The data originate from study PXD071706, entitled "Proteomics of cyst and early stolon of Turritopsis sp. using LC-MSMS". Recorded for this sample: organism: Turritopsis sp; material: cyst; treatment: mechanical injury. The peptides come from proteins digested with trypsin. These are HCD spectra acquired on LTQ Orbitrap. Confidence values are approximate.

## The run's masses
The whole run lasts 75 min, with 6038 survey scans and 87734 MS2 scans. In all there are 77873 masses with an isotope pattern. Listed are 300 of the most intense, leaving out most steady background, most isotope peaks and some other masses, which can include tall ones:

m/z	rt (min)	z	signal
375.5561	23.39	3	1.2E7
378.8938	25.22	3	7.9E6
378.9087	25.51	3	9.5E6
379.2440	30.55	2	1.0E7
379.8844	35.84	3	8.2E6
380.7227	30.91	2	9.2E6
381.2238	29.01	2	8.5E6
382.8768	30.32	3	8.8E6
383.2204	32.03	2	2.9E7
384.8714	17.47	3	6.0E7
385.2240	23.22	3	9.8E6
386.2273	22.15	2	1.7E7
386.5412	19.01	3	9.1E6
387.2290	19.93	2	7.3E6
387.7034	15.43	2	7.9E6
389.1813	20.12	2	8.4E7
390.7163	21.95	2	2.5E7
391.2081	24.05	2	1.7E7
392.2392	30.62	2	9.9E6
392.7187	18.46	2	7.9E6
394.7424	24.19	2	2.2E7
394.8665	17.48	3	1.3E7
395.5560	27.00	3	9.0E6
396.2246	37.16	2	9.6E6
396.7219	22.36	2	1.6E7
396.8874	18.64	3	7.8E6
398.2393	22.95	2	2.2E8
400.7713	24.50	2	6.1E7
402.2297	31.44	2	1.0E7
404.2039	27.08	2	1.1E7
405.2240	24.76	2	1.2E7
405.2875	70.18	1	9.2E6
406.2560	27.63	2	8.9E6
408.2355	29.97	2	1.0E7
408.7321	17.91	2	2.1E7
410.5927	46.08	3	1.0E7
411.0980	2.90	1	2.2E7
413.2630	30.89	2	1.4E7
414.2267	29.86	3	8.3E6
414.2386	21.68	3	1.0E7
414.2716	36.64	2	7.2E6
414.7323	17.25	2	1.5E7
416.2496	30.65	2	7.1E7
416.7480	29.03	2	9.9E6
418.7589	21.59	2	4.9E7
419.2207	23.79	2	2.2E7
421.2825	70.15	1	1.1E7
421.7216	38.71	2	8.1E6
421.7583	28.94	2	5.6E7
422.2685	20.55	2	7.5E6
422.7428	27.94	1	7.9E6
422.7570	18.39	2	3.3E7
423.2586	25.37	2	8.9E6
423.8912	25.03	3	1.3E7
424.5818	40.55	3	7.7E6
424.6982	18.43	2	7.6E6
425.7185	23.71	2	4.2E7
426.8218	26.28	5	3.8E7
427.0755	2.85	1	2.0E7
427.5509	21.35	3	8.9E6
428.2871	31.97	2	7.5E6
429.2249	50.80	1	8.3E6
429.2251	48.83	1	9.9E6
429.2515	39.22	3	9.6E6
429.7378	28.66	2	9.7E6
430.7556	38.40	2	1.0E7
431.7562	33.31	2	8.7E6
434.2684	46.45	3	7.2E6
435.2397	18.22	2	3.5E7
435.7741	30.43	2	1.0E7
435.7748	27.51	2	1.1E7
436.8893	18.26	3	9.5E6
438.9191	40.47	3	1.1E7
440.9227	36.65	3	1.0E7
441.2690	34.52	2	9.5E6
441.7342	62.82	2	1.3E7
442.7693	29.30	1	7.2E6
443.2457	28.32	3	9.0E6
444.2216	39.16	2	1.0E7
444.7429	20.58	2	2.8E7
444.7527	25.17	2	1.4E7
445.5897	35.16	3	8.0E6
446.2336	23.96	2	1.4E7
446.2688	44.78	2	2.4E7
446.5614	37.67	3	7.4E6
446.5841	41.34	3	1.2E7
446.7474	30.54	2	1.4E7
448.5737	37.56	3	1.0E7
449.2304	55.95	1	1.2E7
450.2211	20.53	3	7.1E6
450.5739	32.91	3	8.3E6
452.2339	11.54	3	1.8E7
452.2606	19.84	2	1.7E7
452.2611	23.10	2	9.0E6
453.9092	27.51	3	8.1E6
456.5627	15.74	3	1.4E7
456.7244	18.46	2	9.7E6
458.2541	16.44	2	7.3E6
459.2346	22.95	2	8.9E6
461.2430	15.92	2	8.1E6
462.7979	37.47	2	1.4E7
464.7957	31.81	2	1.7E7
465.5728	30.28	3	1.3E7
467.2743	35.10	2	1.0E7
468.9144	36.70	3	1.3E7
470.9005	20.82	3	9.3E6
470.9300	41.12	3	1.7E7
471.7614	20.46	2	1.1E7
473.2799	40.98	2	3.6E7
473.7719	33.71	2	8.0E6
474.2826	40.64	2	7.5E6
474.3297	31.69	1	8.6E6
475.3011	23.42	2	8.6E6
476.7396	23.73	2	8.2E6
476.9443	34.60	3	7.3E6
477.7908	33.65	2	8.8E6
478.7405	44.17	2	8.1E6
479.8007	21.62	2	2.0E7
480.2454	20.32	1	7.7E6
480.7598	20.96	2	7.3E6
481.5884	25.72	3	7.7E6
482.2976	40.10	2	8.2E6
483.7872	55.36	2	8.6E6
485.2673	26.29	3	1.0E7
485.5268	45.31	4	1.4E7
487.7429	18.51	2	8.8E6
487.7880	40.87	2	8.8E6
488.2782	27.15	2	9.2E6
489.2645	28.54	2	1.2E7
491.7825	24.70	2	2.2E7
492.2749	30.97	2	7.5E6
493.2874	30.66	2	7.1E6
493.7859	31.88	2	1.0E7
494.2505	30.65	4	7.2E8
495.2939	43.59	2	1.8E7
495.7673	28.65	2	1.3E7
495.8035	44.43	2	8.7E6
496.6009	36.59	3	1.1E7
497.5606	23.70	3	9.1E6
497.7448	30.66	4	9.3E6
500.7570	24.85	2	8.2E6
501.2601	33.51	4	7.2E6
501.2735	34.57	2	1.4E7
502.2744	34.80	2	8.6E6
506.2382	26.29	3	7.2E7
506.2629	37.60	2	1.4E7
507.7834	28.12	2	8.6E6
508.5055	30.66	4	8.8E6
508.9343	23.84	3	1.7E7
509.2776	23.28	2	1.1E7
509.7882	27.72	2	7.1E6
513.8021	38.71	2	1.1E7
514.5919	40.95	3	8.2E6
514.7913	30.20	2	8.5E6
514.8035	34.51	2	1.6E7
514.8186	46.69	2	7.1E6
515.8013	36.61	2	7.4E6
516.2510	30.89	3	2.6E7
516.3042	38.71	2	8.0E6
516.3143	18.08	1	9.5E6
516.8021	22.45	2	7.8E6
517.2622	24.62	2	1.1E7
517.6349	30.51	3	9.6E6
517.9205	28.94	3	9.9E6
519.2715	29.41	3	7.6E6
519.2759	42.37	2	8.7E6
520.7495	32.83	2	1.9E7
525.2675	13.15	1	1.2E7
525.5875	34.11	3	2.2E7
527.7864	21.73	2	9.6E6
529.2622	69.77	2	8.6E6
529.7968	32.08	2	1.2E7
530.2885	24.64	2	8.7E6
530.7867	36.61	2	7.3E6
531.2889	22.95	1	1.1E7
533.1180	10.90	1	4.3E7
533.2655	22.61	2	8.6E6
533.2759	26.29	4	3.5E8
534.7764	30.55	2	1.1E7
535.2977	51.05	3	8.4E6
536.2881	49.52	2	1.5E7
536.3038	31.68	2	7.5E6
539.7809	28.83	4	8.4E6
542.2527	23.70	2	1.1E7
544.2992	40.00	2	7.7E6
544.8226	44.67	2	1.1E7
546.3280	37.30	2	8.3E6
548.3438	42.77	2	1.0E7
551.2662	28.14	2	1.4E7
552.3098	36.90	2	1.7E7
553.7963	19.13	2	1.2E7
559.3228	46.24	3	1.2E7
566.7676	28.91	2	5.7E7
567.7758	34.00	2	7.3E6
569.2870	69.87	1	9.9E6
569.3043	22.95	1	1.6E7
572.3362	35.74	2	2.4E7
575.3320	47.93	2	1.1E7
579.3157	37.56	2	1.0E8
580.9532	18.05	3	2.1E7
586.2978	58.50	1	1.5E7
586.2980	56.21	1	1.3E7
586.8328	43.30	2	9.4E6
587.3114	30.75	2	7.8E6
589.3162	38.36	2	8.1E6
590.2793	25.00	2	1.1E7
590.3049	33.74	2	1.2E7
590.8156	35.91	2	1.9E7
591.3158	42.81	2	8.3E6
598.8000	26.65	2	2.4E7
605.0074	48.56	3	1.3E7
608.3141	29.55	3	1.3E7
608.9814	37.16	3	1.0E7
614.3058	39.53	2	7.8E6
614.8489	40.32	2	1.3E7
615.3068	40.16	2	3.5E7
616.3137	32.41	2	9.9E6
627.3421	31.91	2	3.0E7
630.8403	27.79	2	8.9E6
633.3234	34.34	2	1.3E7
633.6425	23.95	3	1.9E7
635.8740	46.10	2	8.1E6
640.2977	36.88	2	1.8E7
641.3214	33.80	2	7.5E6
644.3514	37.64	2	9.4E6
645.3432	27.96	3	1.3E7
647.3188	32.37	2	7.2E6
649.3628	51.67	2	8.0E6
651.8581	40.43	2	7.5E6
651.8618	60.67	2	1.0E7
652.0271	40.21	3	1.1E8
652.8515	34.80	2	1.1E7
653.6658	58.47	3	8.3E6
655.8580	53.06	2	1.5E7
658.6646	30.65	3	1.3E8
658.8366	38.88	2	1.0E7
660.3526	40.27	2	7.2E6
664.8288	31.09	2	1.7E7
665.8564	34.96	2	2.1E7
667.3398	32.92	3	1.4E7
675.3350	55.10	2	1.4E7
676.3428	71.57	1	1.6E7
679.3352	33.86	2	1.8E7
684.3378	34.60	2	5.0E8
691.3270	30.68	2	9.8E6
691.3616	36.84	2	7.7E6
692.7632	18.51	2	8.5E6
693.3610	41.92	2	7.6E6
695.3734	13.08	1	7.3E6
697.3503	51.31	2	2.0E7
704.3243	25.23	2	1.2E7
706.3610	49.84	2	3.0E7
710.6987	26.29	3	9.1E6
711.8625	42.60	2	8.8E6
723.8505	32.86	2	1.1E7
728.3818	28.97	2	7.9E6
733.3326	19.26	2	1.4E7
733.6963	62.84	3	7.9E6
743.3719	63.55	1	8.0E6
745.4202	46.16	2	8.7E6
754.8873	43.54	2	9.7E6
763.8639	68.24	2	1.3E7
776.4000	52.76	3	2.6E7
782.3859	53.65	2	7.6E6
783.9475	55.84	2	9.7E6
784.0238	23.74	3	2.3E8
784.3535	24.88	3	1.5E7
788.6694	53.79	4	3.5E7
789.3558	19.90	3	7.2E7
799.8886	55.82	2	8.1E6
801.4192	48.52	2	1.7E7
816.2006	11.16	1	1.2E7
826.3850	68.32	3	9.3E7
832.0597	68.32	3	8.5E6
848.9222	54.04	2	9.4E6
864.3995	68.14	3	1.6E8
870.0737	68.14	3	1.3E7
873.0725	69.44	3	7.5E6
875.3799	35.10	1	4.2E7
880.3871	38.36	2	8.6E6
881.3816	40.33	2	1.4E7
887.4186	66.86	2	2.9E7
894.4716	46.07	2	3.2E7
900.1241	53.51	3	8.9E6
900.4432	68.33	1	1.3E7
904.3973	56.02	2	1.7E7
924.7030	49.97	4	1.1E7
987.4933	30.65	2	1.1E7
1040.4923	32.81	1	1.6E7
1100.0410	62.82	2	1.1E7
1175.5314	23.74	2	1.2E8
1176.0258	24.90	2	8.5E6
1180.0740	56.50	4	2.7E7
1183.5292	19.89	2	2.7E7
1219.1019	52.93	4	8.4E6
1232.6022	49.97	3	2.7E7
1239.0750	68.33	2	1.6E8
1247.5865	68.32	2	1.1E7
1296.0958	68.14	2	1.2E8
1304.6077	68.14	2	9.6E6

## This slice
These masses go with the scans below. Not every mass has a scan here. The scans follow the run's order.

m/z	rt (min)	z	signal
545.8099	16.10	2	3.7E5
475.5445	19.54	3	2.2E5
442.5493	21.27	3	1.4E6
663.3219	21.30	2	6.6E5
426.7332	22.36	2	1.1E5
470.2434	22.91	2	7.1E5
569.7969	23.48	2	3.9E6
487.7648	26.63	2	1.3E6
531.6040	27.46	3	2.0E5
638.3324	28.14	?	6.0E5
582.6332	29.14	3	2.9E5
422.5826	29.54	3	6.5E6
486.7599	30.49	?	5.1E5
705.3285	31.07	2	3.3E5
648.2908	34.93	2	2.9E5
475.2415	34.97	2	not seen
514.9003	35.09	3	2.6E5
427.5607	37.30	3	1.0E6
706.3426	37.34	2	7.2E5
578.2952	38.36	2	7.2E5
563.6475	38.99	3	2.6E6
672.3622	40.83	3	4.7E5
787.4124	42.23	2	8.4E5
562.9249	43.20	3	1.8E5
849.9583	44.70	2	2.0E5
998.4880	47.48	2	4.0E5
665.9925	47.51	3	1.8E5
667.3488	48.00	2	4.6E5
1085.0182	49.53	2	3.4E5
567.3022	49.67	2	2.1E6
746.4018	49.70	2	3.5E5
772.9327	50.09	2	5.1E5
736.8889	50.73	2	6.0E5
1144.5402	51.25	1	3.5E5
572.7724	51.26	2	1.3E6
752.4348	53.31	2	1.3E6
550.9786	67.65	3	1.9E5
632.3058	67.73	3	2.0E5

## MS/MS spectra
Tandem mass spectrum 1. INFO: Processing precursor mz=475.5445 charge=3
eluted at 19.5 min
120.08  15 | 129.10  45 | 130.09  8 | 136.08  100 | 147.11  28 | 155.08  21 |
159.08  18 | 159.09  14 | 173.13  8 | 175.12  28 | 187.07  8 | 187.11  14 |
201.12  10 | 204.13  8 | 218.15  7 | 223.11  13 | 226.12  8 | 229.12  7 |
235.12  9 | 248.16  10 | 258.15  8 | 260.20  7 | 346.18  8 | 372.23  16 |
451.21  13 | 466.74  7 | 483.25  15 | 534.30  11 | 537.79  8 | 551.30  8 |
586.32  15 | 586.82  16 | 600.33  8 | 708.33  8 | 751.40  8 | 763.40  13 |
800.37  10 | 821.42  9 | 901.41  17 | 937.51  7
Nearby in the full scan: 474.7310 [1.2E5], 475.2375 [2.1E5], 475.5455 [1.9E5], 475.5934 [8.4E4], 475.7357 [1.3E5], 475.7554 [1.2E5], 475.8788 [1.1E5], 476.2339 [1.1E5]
Match: YSSWTSTEHGNR [strong, 90%]
Fragment matches: {"175.12": "y1", "346.18": "y3", "483.25": "y4", "800.37": "y7", "901.41": "y8", "451.21": "y8^2", "223.11": "a2", "136.08": "Imm-Y", "159.09": "Imm-W"}

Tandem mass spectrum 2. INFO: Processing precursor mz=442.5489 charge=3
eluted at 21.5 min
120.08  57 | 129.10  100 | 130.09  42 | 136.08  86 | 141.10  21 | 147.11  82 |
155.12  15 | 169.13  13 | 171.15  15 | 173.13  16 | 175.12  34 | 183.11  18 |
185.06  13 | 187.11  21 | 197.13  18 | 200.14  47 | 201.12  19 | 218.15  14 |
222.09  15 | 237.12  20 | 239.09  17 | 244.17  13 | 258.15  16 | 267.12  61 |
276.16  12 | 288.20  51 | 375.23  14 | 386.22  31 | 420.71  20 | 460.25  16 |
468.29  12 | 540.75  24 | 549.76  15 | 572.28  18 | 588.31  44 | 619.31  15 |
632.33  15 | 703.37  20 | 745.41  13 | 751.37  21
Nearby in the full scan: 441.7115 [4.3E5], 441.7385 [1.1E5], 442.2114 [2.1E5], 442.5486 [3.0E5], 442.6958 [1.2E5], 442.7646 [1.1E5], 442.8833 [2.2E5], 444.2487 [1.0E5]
Match: NIEEHAAADVEK [very strong, 99%]
Fragment matches: {"147.11": "y1", "276.16": "y2", "375.23": "y3", "632.33": "y6", "703.37": "y7", "420.71": "y8^2", "549.76": "y10^2", "129.10": "y1-H2O", "130.09": "y1-NH3", "258.15": "y2-H2O", "540.75": "y10-H2O^2", "200.14": "a2"}

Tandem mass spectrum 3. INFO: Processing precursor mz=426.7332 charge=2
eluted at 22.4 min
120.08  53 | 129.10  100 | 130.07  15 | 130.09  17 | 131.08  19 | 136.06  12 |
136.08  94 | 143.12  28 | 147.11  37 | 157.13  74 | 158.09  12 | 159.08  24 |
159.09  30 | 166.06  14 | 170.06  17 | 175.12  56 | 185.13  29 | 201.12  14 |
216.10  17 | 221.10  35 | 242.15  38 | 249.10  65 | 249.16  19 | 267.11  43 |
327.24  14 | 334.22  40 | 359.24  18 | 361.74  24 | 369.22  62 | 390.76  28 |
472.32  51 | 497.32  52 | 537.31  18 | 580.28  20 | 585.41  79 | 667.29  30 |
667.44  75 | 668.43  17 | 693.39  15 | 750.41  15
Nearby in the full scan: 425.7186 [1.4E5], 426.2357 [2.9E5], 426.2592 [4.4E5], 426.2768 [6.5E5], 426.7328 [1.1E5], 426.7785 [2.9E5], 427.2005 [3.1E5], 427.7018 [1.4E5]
Match: TGGVTFAAK via the M+1 peak [strong, 85%]
Fragment matches: {"147.11": "y1", "537.31": "y5", "693.39": "y7", "750.41": "y8", "159.08": "b2", "216.10": "b3", "129.10": "y1-H2O", "130.09": "y1-NH3", "201.12": "y2-NH3", "131.08": "a2", "120.08": "Imm-F"}

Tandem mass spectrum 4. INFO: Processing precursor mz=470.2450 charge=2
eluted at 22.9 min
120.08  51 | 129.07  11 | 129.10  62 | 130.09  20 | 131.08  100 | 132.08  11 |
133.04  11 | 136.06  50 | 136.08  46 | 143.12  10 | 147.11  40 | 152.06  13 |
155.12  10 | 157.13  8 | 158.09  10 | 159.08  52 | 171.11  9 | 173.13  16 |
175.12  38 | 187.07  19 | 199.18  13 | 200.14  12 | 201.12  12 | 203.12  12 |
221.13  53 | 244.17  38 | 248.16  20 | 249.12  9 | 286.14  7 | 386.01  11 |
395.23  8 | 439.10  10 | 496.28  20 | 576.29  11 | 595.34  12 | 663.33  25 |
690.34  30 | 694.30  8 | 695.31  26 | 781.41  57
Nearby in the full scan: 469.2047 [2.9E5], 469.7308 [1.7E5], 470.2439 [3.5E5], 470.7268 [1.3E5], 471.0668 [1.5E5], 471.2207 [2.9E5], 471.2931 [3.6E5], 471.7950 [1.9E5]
Match: SAGEVTFTK [very strong, 99%]
Fragment matches: {"147.11": "y1", "248.16": "y2", "395.23": "y3", "496.28": "y4", "595.34": "y5", "781.41": "y7", "159.08": "b2", "129.10": "y1-H2O", "130.09": "y1-NH3", "131.08": "a2", "286.14": "internal GEV", "120.08": "Imm-F"}

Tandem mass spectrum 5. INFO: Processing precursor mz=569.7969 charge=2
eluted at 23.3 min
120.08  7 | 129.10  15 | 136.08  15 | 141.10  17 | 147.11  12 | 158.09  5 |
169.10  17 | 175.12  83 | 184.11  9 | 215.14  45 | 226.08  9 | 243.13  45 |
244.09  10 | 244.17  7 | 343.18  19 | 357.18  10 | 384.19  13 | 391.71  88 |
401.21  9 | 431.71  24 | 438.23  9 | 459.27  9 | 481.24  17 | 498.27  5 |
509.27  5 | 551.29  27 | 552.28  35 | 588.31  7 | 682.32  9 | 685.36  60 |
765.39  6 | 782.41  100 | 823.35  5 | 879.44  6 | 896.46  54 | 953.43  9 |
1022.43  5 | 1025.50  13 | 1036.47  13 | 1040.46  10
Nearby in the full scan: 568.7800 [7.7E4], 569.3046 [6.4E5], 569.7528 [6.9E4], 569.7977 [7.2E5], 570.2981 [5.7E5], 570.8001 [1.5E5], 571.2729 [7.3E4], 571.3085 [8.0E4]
Match: IENPPENGIR [very strong, 99%]
Fragment matches: {"175.12": "y1", "459.27": "y4", "588.31": "y5", "685.36": "y6", "343.18": "y6^2", "782.41": "y7", "391.71": "y7^2", "896.46": "y8", "1025.50": "y9", "243.13": "b2", "357.18": "b3", "158.09": "y1-NH3", "765.39": "y7-NH3", "879.44": "y8-NH3", "215.14": "a2", "226.08": "internal EN-H2O", "244.09": "internal EN"}

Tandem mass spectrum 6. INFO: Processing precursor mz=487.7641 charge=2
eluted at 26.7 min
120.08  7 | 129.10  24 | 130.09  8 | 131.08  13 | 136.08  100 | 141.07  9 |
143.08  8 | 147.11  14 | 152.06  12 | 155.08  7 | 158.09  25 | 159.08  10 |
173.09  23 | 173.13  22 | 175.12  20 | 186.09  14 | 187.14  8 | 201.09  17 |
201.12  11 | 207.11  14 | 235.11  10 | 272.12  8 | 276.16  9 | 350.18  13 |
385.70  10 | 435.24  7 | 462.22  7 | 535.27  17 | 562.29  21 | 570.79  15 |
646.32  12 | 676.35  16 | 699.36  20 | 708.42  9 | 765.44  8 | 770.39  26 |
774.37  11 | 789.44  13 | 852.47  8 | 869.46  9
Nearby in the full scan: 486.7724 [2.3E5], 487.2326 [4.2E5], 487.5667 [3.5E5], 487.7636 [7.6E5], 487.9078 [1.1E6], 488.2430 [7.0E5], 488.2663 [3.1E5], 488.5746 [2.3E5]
Match: NALTLADEK [very strong, 99%]
Fragment matches: {"147.11": "y1", "276.16": "y2", "462.22": "y4", "676.35": "y6", "789.44": "y7", "186.09": "b2", "699.36": "b7", "129.10": "y1-H2O", "130.09": "y1-NH3", "158.09": "a2"}

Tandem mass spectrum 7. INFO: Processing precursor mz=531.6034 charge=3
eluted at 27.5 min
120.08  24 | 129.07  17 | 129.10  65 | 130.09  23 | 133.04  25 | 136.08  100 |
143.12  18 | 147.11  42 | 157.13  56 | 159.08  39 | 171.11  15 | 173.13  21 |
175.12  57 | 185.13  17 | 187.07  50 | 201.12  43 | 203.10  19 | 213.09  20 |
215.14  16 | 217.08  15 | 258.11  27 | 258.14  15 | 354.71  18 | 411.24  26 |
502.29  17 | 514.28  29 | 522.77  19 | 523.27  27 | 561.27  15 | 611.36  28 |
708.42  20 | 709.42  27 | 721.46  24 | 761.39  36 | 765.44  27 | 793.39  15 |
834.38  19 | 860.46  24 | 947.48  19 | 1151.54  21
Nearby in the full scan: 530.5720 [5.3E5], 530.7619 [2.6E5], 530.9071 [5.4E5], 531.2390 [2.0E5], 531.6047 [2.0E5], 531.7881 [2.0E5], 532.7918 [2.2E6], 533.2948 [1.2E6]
Match: AGELTPEEEAQYKK [weak, 45%] / AISVAASSSM(+15.99)AVMVPR [very weak, 10%]
The fragments do not clearly separate these candidates.
Fragment matches under the best match: {"147.11": "y1", "561.27": "y9^2", "129.07": "b2", "258.11": "b3", "129.10": "y1-H2O", "130.09": "y1-NH3", "136.08": "Imm-Y"}

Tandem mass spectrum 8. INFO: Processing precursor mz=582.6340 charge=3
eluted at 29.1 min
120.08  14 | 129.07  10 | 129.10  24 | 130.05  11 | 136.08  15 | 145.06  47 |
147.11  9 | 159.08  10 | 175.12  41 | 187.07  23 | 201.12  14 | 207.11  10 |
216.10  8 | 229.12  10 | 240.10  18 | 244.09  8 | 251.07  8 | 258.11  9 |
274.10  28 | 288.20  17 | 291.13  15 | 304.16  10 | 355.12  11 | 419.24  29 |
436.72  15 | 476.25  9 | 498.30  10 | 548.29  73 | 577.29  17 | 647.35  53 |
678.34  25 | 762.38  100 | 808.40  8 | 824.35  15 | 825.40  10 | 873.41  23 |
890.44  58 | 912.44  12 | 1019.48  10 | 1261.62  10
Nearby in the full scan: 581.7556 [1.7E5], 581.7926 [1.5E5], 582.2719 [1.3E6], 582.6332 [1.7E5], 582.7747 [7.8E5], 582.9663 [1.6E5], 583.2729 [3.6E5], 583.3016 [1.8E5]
Match: ILTERGYSFTTTAER via the M+1 peak [strong, 90%]
Fragment matches: {"175.12": "y1", "304.16": "y2", "476.25": "y4", "577.29": "y5", "678.34": "y6", "825.40": "y7", "912.44": "y8", "120.08": "Imm-F", "136.08": "Imm-Y"}

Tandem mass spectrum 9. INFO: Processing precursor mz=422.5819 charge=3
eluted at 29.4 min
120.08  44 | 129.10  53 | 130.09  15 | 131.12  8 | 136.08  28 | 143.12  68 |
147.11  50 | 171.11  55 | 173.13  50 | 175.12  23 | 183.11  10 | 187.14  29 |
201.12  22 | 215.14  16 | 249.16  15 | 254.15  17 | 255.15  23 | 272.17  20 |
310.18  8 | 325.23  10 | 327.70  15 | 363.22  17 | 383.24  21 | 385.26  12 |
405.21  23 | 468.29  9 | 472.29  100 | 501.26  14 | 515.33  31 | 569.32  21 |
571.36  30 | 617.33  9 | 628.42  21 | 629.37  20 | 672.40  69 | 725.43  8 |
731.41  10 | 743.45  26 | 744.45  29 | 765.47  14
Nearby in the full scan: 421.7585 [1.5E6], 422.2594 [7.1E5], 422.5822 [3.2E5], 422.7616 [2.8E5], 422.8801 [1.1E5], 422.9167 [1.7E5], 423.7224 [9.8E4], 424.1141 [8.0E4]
Match: KSDGIHIINLR [strong, 90%]
Fragment matches: {"175.12": "y1", "515.33": "y4", "628.42": "y5", "765.47": "y6", "383.24": "y6^2", "468.29": "y8^2", "569.32": "y10^2", "501.26": "b5"}

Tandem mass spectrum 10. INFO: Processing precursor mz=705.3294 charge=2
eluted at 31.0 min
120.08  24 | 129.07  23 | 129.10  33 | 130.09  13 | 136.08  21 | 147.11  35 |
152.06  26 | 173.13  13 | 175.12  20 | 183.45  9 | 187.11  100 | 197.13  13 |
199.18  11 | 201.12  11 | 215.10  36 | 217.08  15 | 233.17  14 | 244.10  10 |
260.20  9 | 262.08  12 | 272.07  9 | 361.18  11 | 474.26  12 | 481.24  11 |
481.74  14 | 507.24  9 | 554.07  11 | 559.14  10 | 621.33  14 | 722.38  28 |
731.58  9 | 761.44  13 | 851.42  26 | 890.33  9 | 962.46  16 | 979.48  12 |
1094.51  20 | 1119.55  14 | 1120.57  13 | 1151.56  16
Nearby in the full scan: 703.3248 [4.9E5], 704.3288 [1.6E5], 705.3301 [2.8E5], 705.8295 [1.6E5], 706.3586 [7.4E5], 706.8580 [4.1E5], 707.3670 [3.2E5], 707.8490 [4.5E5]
Match: DVTDQETFNNVK [very strong, 99%]
Fragment matches: {"147.11": "y1", "474.26": "y4", "621.33": "y5", "722.38": "y6", "851.42": "y7", "979.48": "y8", "1094.51": "y9", "215.10": "b2", "129.10": "y1-H2O", "130.09": "y1-NH3", "962.46": "y8-NH3", "481.24": "y8-H2O^2", "187.11": "a2", "173.13": "internal VT-CO", "201.12": "internal VT", "217.08": "internal TD", "120.08": "Imm-F"}

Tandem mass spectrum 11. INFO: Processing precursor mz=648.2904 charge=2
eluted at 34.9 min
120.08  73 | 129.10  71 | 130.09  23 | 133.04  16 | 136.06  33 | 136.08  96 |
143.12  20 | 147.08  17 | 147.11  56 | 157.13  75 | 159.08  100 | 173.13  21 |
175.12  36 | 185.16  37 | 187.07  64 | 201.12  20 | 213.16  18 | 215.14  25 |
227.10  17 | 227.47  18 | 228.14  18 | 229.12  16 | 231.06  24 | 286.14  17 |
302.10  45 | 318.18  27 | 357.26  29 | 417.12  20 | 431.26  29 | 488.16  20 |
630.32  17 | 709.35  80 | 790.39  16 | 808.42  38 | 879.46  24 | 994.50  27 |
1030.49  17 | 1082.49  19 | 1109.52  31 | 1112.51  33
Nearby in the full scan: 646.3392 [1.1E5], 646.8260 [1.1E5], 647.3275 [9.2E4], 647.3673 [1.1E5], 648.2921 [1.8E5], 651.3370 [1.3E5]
Match: DADDAVYDLNGK [very strong, 99%]
Fragment matches: {"147.11": "y1", "318.18": "y3", "431.26": "y4", "709.35": "y6", "808.42": "y7", "879.46": "y8", "1109.52": "y10", "187.07": "b2", "302.10": "b3", "417.12": "b4", "488.16": "b5", "129.10": "y1-H2O", "130.09": "y1-NH3", "159.08": "a2", "201.12": "internal DL-CO", "228.14": "internal LN", "229.12": "internal DL", "231.06": "internal DD", "286.14": "internal DAV", "136.08": "Imm-Y"}

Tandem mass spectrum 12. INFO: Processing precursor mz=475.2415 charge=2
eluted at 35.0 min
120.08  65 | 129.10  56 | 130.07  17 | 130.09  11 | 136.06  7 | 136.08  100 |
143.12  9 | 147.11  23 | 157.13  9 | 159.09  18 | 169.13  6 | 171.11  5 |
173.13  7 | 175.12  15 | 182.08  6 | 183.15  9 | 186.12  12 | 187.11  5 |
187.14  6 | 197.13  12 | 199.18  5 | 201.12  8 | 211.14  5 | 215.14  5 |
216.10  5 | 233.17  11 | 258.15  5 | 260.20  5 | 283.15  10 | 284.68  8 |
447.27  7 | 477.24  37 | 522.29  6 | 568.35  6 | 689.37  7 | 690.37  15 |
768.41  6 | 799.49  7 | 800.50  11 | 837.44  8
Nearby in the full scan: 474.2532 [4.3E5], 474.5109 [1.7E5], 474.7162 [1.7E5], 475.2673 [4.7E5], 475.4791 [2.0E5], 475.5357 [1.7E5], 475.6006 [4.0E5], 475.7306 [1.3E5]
Match: unidentified

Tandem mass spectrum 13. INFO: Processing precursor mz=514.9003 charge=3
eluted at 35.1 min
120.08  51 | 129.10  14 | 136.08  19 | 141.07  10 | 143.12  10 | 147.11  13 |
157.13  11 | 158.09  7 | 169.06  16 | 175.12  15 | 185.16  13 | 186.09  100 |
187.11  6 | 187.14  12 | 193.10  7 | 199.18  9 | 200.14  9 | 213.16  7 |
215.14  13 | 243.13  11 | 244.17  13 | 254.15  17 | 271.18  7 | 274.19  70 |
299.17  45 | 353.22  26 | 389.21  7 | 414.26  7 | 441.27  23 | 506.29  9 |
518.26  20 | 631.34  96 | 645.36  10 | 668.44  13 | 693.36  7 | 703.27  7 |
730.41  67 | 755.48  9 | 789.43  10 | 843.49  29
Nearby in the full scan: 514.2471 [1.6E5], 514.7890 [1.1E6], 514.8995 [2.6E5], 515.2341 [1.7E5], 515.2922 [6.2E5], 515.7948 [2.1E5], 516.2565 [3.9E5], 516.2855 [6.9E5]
Match: AEHYSDFGSAFSPK [strong, 90%]
Fragment matches: {"147.11": "y1", "244.17": "y2", "693.36": "y7", "703.27": "b6", "129.10": "y1-H2O", "120.08": "Imm-F", "136.08": "Imm-Y"}

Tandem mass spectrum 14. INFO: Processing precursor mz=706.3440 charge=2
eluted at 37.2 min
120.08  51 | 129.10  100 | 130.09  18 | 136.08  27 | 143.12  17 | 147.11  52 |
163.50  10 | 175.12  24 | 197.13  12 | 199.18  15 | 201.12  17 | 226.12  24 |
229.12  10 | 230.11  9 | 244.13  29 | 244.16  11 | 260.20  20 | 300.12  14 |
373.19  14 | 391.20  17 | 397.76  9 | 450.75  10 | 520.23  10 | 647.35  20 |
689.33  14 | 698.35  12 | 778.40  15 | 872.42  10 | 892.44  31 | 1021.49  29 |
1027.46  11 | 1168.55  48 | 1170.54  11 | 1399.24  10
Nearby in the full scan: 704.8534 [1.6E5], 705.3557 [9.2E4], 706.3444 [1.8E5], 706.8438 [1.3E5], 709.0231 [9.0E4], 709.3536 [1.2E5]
Match: DKFENMGAQMLK [very strong, 99%]
Fragment matches: {"147.11": "y1", "260.20": "y2", "647.35": "y6", "778.40": "y7", "892.44": "y8", "1021.49": "y9", "1168.55": "y10", "244.13": "b2", "391.20": "b3", "520.23": "b4", "129.10": "y1-H2O", "130.09": "y1-NH3", "226.12": "b2-H2O", "373.19": "b3-H2O", "120.08": "Imm-F"}

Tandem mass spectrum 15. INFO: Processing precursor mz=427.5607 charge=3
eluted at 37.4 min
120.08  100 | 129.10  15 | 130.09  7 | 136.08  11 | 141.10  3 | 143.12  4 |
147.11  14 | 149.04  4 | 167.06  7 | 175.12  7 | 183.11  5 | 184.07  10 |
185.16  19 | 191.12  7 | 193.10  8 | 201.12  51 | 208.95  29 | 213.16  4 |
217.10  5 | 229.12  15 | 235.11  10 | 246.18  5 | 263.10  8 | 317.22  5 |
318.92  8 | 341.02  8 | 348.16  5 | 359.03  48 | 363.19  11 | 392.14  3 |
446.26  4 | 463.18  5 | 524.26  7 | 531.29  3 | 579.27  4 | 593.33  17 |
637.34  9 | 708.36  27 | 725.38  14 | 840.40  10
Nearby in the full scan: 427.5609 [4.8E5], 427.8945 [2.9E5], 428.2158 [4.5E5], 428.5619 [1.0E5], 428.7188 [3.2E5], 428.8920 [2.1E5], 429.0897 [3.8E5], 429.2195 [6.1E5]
Match: DLVIDPNMHVK [very strong, 99%]
Fragment matches: {"147.11": "y1", "246.18": "y2", "725.38": "y6", "363.19": "y6^2", "840.40": "y7", "229.12": "b2", "129.10": "y1-H2O", "130.09": "y1-NH3", "708.36": "y6-NH3", "201.12": "a2", "579.27": "internal PNMHV"}

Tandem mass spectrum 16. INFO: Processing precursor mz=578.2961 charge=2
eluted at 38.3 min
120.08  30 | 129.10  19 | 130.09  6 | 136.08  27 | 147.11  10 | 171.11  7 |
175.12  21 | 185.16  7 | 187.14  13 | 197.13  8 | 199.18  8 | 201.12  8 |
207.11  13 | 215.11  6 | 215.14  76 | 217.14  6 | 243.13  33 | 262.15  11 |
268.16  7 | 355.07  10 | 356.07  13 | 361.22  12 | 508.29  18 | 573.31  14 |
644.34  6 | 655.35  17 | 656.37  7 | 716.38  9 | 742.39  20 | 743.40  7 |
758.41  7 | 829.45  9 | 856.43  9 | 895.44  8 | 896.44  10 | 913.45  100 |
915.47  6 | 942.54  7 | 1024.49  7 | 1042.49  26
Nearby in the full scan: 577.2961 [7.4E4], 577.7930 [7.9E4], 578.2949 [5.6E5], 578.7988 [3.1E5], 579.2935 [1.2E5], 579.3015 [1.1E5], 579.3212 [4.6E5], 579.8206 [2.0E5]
Match: LEGNSFFVSR [very strong, 99%]
Fragment matches: {"175.12": "y1", "262.15": "y2", "361.22": "y3", "508.29": "y4", "655.35": "y5", "742.39": "y6", "856.43": "y7", "913.45": "y8", "1042.49": "y9", "243.13": "b2", "895.44": "y8-H2O", "896.44": "y8-NH3", "1024.49": "y9-H2O", "215.14": "a2", "120.08": "Imm-F"}

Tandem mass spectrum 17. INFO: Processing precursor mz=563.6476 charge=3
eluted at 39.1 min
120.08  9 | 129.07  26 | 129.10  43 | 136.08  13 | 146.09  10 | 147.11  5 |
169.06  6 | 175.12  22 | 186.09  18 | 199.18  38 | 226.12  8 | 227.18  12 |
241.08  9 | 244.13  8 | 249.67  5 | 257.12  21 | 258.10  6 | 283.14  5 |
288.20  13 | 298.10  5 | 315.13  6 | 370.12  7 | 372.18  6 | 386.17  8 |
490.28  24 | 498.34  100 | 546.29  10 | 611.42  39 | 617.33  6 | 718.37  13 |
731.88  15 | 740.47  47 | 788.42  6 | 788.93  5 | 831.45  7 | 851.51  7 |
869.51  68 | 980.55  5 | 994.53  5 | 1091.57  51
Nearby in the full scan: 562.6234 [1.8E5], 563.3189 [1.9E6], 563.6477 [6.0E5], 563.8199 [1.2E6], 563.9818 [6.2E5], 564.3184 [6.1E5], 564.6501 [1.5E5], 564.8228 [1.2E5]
Match: no peptide assigned

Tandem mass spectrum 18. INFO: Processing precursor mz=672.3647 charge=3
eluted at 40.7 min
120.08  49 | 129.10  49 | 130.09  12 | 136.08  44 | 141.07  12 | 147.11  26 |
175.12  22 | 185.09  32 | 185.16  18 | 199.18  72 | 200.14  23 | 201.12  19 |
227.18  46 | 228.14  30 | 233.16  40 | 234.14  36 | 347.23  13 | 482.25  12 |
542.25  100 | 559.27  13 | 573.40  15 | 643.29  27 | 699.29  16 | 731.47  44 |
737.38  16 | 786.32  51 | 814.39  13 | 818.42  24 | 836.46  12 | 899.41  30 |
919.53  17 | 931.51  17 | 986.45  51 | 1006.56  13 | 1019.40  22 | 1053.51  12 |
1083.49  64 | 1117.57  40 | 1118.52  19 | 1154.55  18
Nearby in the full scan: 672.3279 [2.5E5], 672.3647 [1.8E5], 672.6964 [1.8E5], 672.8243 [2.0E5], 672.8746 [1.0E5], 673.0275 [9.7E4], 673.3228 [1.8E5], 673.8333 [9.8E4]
Match: QLTHSLGGGTGSGMGTLLISK [weak, 40%] / QLTHSLGGGTGSGMGTLLLSK [weak, 40%] / QITHSLGGGTGSGMGTLLISK [very weak, 10%]
I/L variants: identical fragment masses.
Fragment matches under the best match: {"147.11": "y1", "234.14": "y2", "347.23": "y3", "573.40": "y5", "731.47": "y7", "919.53": "y9", "1006.56": "y10", "129.10": "y1-H2O", "130.09": "y1-NH3"}

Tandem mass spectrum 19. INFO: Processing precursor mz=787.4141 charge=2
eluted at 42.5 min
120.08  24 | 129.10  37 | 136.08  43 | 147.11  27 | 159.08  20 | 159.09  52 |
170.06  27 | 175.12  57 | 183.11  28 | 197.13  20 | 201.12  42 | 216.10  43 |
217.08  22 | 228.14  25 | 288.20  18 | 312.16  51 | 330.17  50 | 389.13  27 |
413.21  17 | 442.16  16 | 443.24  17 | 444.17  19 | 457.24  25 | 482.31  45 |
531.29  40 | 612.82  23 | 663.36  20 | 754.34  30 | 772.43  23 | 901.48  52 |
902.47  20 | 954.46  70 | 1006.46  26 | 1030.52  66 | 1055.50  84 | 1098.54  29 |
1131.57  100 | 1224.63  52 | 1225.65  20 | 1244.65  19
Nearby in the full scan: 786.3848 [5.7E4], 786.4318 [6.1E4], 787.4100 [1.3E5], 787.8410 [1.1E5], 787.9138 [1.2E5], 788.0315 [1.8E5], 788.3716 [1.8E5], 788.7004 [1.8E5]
Match: ISELTEEQIDQLR [very strong, 99%]
Fragment matches: {"175.12": "y1", "288.20": "y2", "531.29": "y4", "772.43": "y6", "901.48": "y7", "1030.52": "y8", "1131.57": "y9", "1244.65": "y10", "201.12": "b2", "330.17": "b3", "183.11": "b2-H2O", "312.16": "b3-H2O"}

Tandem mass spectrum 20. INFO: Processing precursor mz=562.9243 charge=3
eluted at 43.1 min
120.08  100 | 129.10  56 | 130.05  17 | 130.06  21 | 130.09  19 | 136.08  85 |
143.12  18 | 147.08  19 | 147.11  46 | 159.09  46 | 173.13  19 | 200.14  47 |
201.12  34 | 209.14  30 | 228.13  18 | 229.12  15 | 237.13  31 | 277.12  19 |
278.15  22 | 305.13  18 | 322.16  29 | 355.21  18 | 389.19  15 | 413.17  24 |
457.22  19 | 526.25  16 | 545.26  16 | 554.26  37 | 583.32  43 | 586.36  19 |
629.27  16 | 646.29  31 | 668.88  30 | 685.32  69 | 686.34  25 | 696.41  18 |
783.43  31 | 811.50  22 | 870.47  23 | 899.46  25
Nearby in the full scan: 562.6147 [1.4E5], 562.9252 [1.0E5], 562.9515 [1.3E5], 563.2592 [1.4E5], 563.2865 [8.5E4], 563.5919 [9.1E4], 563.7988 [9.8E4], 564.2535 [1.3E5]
Match: KMEQEMEQVFEMK [strong, 90%]
Fragment matches: {"147.11": "y1", "278.15": "y2", "554.26": "y4", "389.19": "b3", "646.29": "b5", "129.10": "y1-H2O", "130.09": "y1-NH3", "629.27": "b5-NH3", "120.08": "Imm-F"}

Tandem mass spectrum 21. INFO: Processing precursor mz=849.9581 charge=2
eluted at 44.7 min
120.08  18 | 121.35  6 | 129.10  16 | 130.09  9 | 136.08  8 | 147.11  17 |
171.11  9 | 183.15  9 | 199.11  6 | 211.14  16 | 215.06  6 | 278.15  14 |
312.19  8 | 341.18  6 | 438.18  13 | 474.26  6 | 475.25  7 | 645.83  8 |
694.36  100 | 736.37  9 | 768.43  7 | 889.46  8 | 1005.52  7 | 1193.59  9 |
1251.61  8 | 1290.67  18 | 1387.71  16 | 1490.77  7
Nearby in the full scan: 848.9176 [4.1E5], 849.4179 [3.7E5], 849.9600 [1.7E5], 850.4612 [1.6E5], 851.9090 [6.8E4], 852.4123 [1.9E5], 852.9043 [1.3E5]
Match: IPTPPSTAGVQVIC(+57.02)MK [very strong, 99%]
Fragment matches: {"147.11": "y1", "278.15": "y2", "438.18": "y3", "1005.52": "y9", "1193.59": "y11", "1290.67": "y12", "645.83": "y12^2", "1387.71": "y13", "694.36": "y13^2", "211.14": "b2", "312.19": "b3", "129.10": "y1-H2O", "130.09": "y1-NH3", "736.37": "y14-NH3^2", "183.15": "a2", "171.11": "internal PT-CO", "199.11": "internal PT"}

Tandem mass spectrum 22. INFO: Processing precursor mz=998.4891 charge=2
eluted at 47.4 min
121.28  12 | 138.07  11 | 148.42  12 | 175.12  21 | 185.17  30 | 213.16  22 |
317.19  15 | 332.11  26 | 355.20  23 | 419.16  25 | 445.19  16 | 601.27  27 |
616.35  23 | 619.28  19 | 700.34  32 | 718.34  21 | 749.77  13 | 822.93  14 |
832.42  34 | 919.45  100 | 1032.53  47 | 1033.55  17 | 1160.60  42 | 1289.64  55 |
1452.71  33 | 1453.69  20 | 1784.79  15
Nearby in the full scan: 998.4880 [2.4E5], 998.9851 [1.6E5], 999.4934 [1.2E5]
Match: LVSDEYEQLSSEGLEAAR [very strong, 99%]
Fragment matches: {"175.12": "y1", "317.19": "y3", "616.35": "y6", "832.42": "y8", "919.45": "y9", "1032.53": "y10", "1160.60": "y11", "1289.64": "y12", "1452.71": "y13", "213.16": "b2", "718.34": "y13-NH3^2", "185.17": "a2", "332.11": "internal SDE"}

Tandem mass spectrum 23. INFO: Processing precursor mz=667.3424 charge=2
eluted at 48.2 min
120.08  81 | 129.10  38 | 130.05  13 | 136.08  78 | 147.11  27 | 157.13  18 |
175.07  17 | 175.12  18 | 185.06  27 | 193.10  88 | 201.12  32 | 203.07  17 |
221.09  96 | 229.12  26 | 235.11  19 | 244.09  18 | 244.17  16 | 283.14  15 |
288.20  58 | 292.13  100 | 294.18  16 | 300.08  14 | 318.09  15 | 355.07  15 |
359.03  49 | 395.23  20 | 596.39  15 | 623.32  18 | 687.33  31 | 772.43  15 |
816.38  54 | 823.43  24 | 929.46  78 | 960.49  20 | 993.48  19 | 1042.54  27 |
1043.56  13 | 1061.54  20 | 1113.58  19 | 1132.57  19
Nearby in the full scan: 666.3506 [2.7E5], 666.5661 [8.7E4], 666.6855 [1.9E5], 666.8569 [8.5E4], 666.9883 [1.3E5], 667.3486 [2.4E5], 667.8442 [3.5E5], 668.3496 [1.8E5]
Match: no peptide assigned

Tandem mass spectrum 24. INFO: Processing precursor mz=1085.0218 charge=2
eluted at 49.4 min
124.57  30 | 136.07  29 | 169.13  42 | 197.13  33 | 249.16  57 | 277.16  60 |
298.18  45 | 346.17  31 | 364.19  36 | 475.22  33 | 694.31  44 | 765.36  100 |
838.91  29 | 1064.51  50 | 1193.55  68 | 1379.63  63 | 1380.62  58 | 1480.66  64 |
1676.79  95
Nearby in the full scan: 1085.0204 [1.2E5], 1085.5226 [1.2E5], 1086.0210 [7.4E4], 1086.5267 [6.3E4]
Match: LYSEPVTWEEAVATC(+57.02)SAQK [very strong, 99%]
Fragment matches: {"694.31": "y6", "765.36": "y7", "1064.51": "y10", "1193.55": "y11", "1379.63": "y12", "1480.66": "y13", "1676.79": "y15", "838.91": "y15^2", "277.16": "b2", "364.19": "b3", "346.17": "b3-H2O", "475.22": "b4-H2O", "249.16": "a2", "169.13": "internal PV-CO", "197.13": "internal PV", "298.18": "internal PVT", "136.07": "Imm-Y"}

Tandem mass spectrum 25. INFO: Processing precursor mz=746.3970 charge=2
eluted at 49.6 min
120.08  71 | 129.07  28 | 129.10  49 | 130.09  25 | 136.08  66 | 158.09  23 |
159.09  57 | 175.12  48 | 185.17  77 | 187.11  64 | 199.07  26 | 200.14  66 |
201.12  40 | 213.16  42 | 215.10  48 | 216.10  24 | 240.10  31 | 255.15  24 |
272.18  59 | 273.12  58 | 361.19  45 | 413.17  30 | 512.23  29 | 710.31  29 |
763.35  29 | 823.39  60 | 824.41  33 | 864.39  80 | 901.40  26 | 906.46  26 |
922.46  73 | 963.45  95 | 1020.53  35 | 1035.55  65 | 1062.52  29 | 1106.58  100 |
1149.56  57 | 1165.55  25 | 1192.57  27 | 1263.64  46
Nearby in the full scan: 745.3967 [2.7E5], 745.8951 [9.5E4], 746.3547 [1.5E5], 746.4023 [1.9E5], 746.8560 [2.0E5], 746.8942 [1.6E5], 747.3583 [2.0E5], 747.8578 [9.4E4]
Match: SANIALVLYADGER [very strong, 99%]
Fragment matches: {"175.12": "y1", "361.19": "y3", "710.31": "y6", "823.39": "y7", "922.46": "y8", "1035.55": "y9", "1106.58": "y10", "273.12": "b3", "158.09": "y1-NH3", "136.08": "Imm-Y"}

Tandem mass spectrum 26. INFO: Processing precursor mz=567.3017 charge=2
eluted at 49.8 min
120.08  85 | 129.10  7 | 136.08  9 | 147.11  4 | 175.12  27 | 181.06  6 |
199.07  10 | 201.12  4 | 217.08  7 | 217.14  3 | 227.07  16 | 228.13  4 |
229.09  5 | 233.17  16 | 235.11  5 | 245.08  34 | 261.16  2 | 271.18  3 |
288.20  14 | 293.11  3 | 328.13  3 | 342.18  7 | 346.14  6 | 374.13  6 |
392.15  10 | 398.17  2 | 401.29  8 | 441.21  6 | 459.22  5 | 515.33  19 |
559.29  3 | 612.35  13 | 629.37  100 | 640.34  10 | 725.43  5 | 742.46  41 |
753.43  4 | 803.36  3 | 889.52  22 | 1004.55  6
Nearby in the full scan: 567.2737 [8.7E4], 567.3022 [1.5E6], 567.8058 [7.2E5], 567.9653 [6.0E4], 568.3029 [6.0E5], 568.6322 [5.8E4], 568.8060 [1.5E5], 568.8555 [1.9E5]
Match: EDFINNLIR [very strong, 99%]
Fragment matches: {"175.12": "y1", "288.20": "y2", "401.29": "y3", "515.33": "y4", "629.37": "y5", "742.46": "y6", "889.52": "y7", "1004.55": "y8", "245.08": "b2", "392.15": "b3", "271.18": "y2-NH3", "612.35": "y5-NH3", "725.43": "y6-NH3", "227.07": "b2-H2O", "374.13": "b3-H2O", "217.08": "a2", "228.13": "internal IN", "229.09": "internal NN", "233.17": "internal FI-CO", "261.16": "internal FI", "342.18": "internal INN", "120.08": "Imm-F"}

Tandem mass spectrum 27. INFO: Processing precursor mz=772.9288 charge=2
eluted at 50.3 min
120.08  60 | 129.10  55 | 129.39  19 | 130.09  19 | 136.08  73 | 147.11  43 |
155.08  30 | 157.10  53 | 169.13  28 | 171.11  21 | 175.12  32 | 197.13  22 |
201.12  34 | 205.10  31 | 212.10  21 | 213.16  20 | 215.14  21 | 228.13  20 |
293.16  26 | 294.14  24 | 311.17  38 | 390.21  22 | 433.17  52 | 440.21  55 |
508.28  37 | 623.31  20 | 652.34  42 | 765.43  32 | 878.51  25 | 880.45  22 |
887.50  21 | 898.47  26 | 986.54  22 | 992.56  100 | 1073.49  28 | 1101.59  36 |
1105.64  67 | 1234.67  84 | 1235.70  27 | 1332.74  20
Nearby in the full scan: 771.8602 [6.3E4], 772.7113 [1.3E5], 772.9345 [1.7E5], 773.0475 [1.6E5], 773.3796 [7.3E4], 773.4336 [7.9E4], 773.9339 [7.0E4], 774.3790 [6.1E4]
Match: NPVEINLLYVQSR [very strong, 99%]
Fragment matches: {"175.12": "y1", "390.21": "y3", "652.34": "y5", "765.43": "y6", "878.51": "y7", "992.56": "y8", "1105.64": "y9", "1234.67": "y10", "212.10": "b2", "311.17": "b3", "440.21": "b4", "293.16": "b3-H2O", "294.14": "b3-NH3", "169.13": "internal PV-CO", "197.13": "internal PV", "228.13": "internal IN", "136.08": "Imm-Y"}

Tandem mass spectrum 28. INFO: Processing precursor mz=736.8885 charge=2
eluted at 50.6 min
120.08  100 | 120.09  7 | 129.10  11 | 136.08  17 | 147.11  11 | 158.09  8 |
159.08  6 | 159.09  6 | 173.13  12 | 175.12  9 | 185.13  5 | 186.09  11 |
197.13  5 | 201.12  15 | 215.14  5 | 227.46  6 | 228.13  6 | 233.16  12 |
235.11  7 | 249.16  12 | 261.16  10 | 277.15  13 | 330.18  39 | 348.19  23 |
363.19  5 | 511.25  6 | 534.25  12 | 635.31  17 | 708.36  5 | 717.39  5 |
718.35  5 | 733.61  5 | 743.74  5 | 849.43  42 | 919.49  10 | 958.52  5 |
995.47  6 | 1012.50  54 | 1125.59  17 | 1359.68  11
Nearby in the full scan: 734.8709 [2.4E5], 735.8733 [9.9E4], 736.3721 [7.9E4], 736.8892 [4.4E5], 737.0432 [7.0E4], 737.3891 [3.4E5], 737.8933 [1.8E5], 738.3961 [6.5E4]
Match: LSFLYLTTGNTDK [very strong, 99%]
Fragment matches: {"147.11": "y1", "363.19": "y3", "534.25": "y5", "635.31": "y6", "849.43": "y8", "1012.50": "y9", "1125.59": "y10", "1359.68": "y12", "201.12": "b2", "348.19": "b3", "129.10": "y1-H2O", "995.47": "y9-NH3", "330.18": "b3-H2O", "173.13": "a2", "159.08": "internal TG", "197.13": "internal LT-H2O", "215.14": "internal LT", "233.16": "internal FL-CO", "235.11": "internal SF", "249.16": "internal LY-CO", "261.16": "internal FL", "277.15": "internal LY", "120.08": "Imm-F", "136.08": "Imm-Y"}

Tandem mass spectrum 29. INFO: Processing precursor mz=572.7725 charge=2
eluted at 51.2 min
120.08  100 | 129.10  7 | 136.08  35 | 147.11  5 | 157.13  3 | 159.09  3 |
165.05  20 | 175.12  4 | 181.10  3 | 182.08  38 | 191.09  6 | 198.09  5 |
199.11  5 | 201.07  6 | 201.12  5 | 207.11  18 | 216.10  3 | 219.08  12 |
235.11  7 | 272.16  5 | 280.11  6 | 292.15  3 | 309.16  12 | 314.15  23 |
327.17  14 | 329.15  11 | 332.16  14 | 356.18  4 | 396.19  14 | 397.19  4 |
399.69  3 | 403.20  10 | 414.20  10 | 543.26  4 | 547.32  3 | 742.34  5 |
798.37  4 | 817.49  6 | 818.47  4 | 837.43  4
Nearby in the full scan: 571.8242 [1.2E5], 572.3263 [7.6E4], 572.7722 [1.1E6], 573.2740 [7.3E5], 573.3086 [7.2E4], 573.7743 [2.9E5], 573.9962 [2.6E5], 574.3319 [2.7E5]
Match: MSLAPTQSFY [very strong, 99%]
Fragment matches: {"182.08": "y1", "329.15": "y2", "742.34": "y6", "219.08": "b2", "332.16": "b3", "403.20": "b4", "201.07": "b2-H2O", "314.15": "b3-H2O", "191.09": "a2", "181.10": "internal PT-H2O", "198.09": "internal QS-H2O", "199.11": "internal PT", "201.12": "internal SL", "207.11": "internal SF-CO", "216.10": "internal QS", "235.11": "internal SF", "272.16": "internal SLA", "309.16": "internal PTQ-H2O", "327.17": "internal PTQ", "414.20": "internal PTQS", "120.08": "Imm-F", "136.08": "Imm-Y"}

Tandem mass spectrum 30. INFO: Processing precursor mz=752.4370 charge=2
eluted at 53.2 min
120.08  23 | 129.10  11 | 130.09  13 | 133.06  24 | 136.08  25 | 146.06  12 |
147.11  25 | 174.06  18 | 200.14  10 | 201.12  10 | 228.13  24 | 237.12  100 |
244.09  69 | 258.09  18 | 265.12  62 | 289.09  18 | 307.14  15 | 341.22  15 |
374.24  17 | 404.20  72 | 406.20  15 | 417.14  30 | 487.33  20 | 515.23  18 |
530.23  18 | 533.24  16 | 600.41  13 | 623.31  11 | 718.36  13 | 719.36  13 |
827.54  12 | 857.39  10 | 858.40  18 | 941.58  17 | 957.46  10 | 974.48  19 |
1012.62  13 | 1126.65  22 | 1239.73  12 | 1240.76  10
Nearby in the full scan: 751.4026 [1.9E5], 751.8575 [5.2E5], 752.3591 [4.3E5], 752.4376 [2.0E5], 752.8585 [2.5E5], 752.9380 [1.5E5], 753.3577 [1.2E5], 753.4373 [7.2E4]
Match: VYLNANNLLLNIK via the M+2 peak [strong, 85%] / VYLN(+0.98)ANNLLLNIK via the M+1 peak [very weak, 5%]
The extra dalton could be deamidation or an isotope peak.
Fragment matches under the best match: {"147.11": "y1", "374.24": "y3", "487.33": "y4", "600.41": "y5", "827.54": "y7", "941.58": "y8", "1012.62": "y9", "1126.65": "y10", "129.10": "y1-H2O", "130.09": "y1-NH3", "341.22": "internal NLL", "136.08": "Imm-Y"}

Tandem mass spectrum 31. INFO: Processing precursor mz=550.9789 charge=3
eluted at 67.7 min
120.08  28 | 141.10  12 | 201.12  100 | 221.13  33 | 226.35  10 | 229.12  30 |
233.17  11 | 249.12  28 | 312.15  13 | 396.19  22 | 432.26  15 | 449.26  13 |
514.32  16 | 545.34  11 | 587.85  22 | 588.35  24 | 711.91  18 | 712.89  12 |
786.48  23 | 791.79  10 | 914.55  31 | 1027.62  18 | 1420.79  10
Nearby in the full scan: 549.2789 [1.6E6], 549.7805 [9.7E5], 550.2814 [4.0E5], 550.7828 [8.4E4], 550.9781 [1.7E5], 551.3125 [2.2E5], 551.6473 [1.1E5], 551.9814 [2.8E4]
Match: DITFFIQQLLKER [very strong, 99%]
Fragment matches: {"432.26": "y3", "545.34": "y4", "786.48": "y6", "914.55": "y7", "1027.62": "y8", "514.32": "y8^2", "587.85": "y9^2", "711.91": "y11^2", "229.12": "b2", "449.26": "y7-NH3^2", "312.15": "b3-H2O", "201.12": "a2", "221.13": "internal TF-CO", "249.12": "internal TF", "396.19": "internal TFF", "120.08": "Imm-F", "588.35": "y9^2 13C"}

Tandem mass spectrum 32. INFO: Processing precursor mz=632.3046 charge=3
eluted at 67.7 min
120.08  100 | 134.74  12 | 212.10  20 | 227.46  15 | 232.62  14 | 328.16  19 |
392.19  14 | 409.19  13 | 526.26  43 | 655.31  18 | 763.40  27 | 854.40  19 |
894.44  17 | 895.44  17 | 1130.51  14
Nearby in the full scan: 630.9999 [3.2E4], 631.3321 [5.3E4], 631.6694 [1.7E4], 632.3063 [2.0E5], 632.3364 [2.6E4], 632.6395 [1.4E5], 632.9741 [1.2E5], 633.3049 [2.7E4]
Match: (+26.02)-NATNVEQAFMTMAAEIK [weak, 40%]
Fragment matches: {"763.40": "y7", "894.44": "y8", "212.10": "b2", "526.26": "b5", "655.31": "b6", "854.40": "b8", "409.19": "b4-H2O", "120.08": "Imm-F", "895.44": "y8 13C"}

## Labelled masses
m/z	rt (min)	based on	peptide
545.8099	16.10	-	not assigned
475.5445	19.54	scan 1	YSSWTSTEHGNR
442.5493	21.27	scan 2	NIEEHAAADVEK
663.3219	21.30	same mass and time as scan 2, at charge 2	NIEEHAAADVEK
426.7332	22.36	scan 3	TGGVTFAAK via the M+1 peak
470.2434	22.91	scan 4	SAGEVTFTK
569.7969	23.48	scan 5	IENPPENGIR
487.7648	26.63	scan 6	NALTLADEK
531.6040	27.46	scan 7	AGELTPEEEAQYKK (only a guess)
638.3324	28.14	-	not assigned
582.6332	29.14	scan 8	ILTERGYSFTTTAER via the M+1 peak
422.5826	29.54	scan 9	KSDGIHIINLR
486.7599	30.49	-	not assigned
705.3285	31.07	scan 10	DVTDQETFNNVK
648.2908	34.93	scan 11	DADDAVYDLNGK
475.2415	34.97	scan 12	not assigned
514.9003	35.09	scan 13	AEHYSDFGSAFSPK
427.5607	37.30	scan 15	DLVIDPNMHVK
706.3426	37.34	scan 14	DKFENMGAQMLK
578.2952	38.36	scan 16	LEGNSFFVSR
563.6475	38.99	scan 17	not assigned
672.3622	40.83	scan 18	QLTHSLGGGTGSGMGTLLISK (I or L uncertain)
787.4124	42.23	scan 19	ISELTEEQIDQLR
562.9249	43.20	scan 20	KMEQEMEQVFEMK
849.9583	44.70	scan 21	IPTPPSTAGVQVIC(+57.02)MK
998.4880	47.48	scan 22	LVSDEYEQLSSEGLEAAR
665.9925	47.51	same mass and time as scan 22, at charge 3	LVSDEYEQLSSEGLEAAR
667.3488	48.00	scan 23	not assigned
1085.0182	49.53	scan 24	LYSEPVTWEEAVATC(+57.02)SAQK
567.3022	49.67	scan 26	EDFINNLIR
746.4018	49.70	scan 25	SANIALVLYADGER
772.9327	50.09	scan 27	NPVEINLLYVQSR
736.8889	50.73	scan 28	LSFLYLTTGNTDK
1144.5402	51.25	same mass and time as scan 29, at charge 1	MSLAPTQSFY
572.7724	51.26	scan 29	MSLAPTQSFY
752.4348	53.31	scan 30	VYLNANNLLLNIK via the M+2 peak
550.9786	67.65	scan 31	DITFFIQQLLKER
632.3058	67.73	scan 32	(+26.02)-NATNVEQAFMTMAAEIK (only a guess)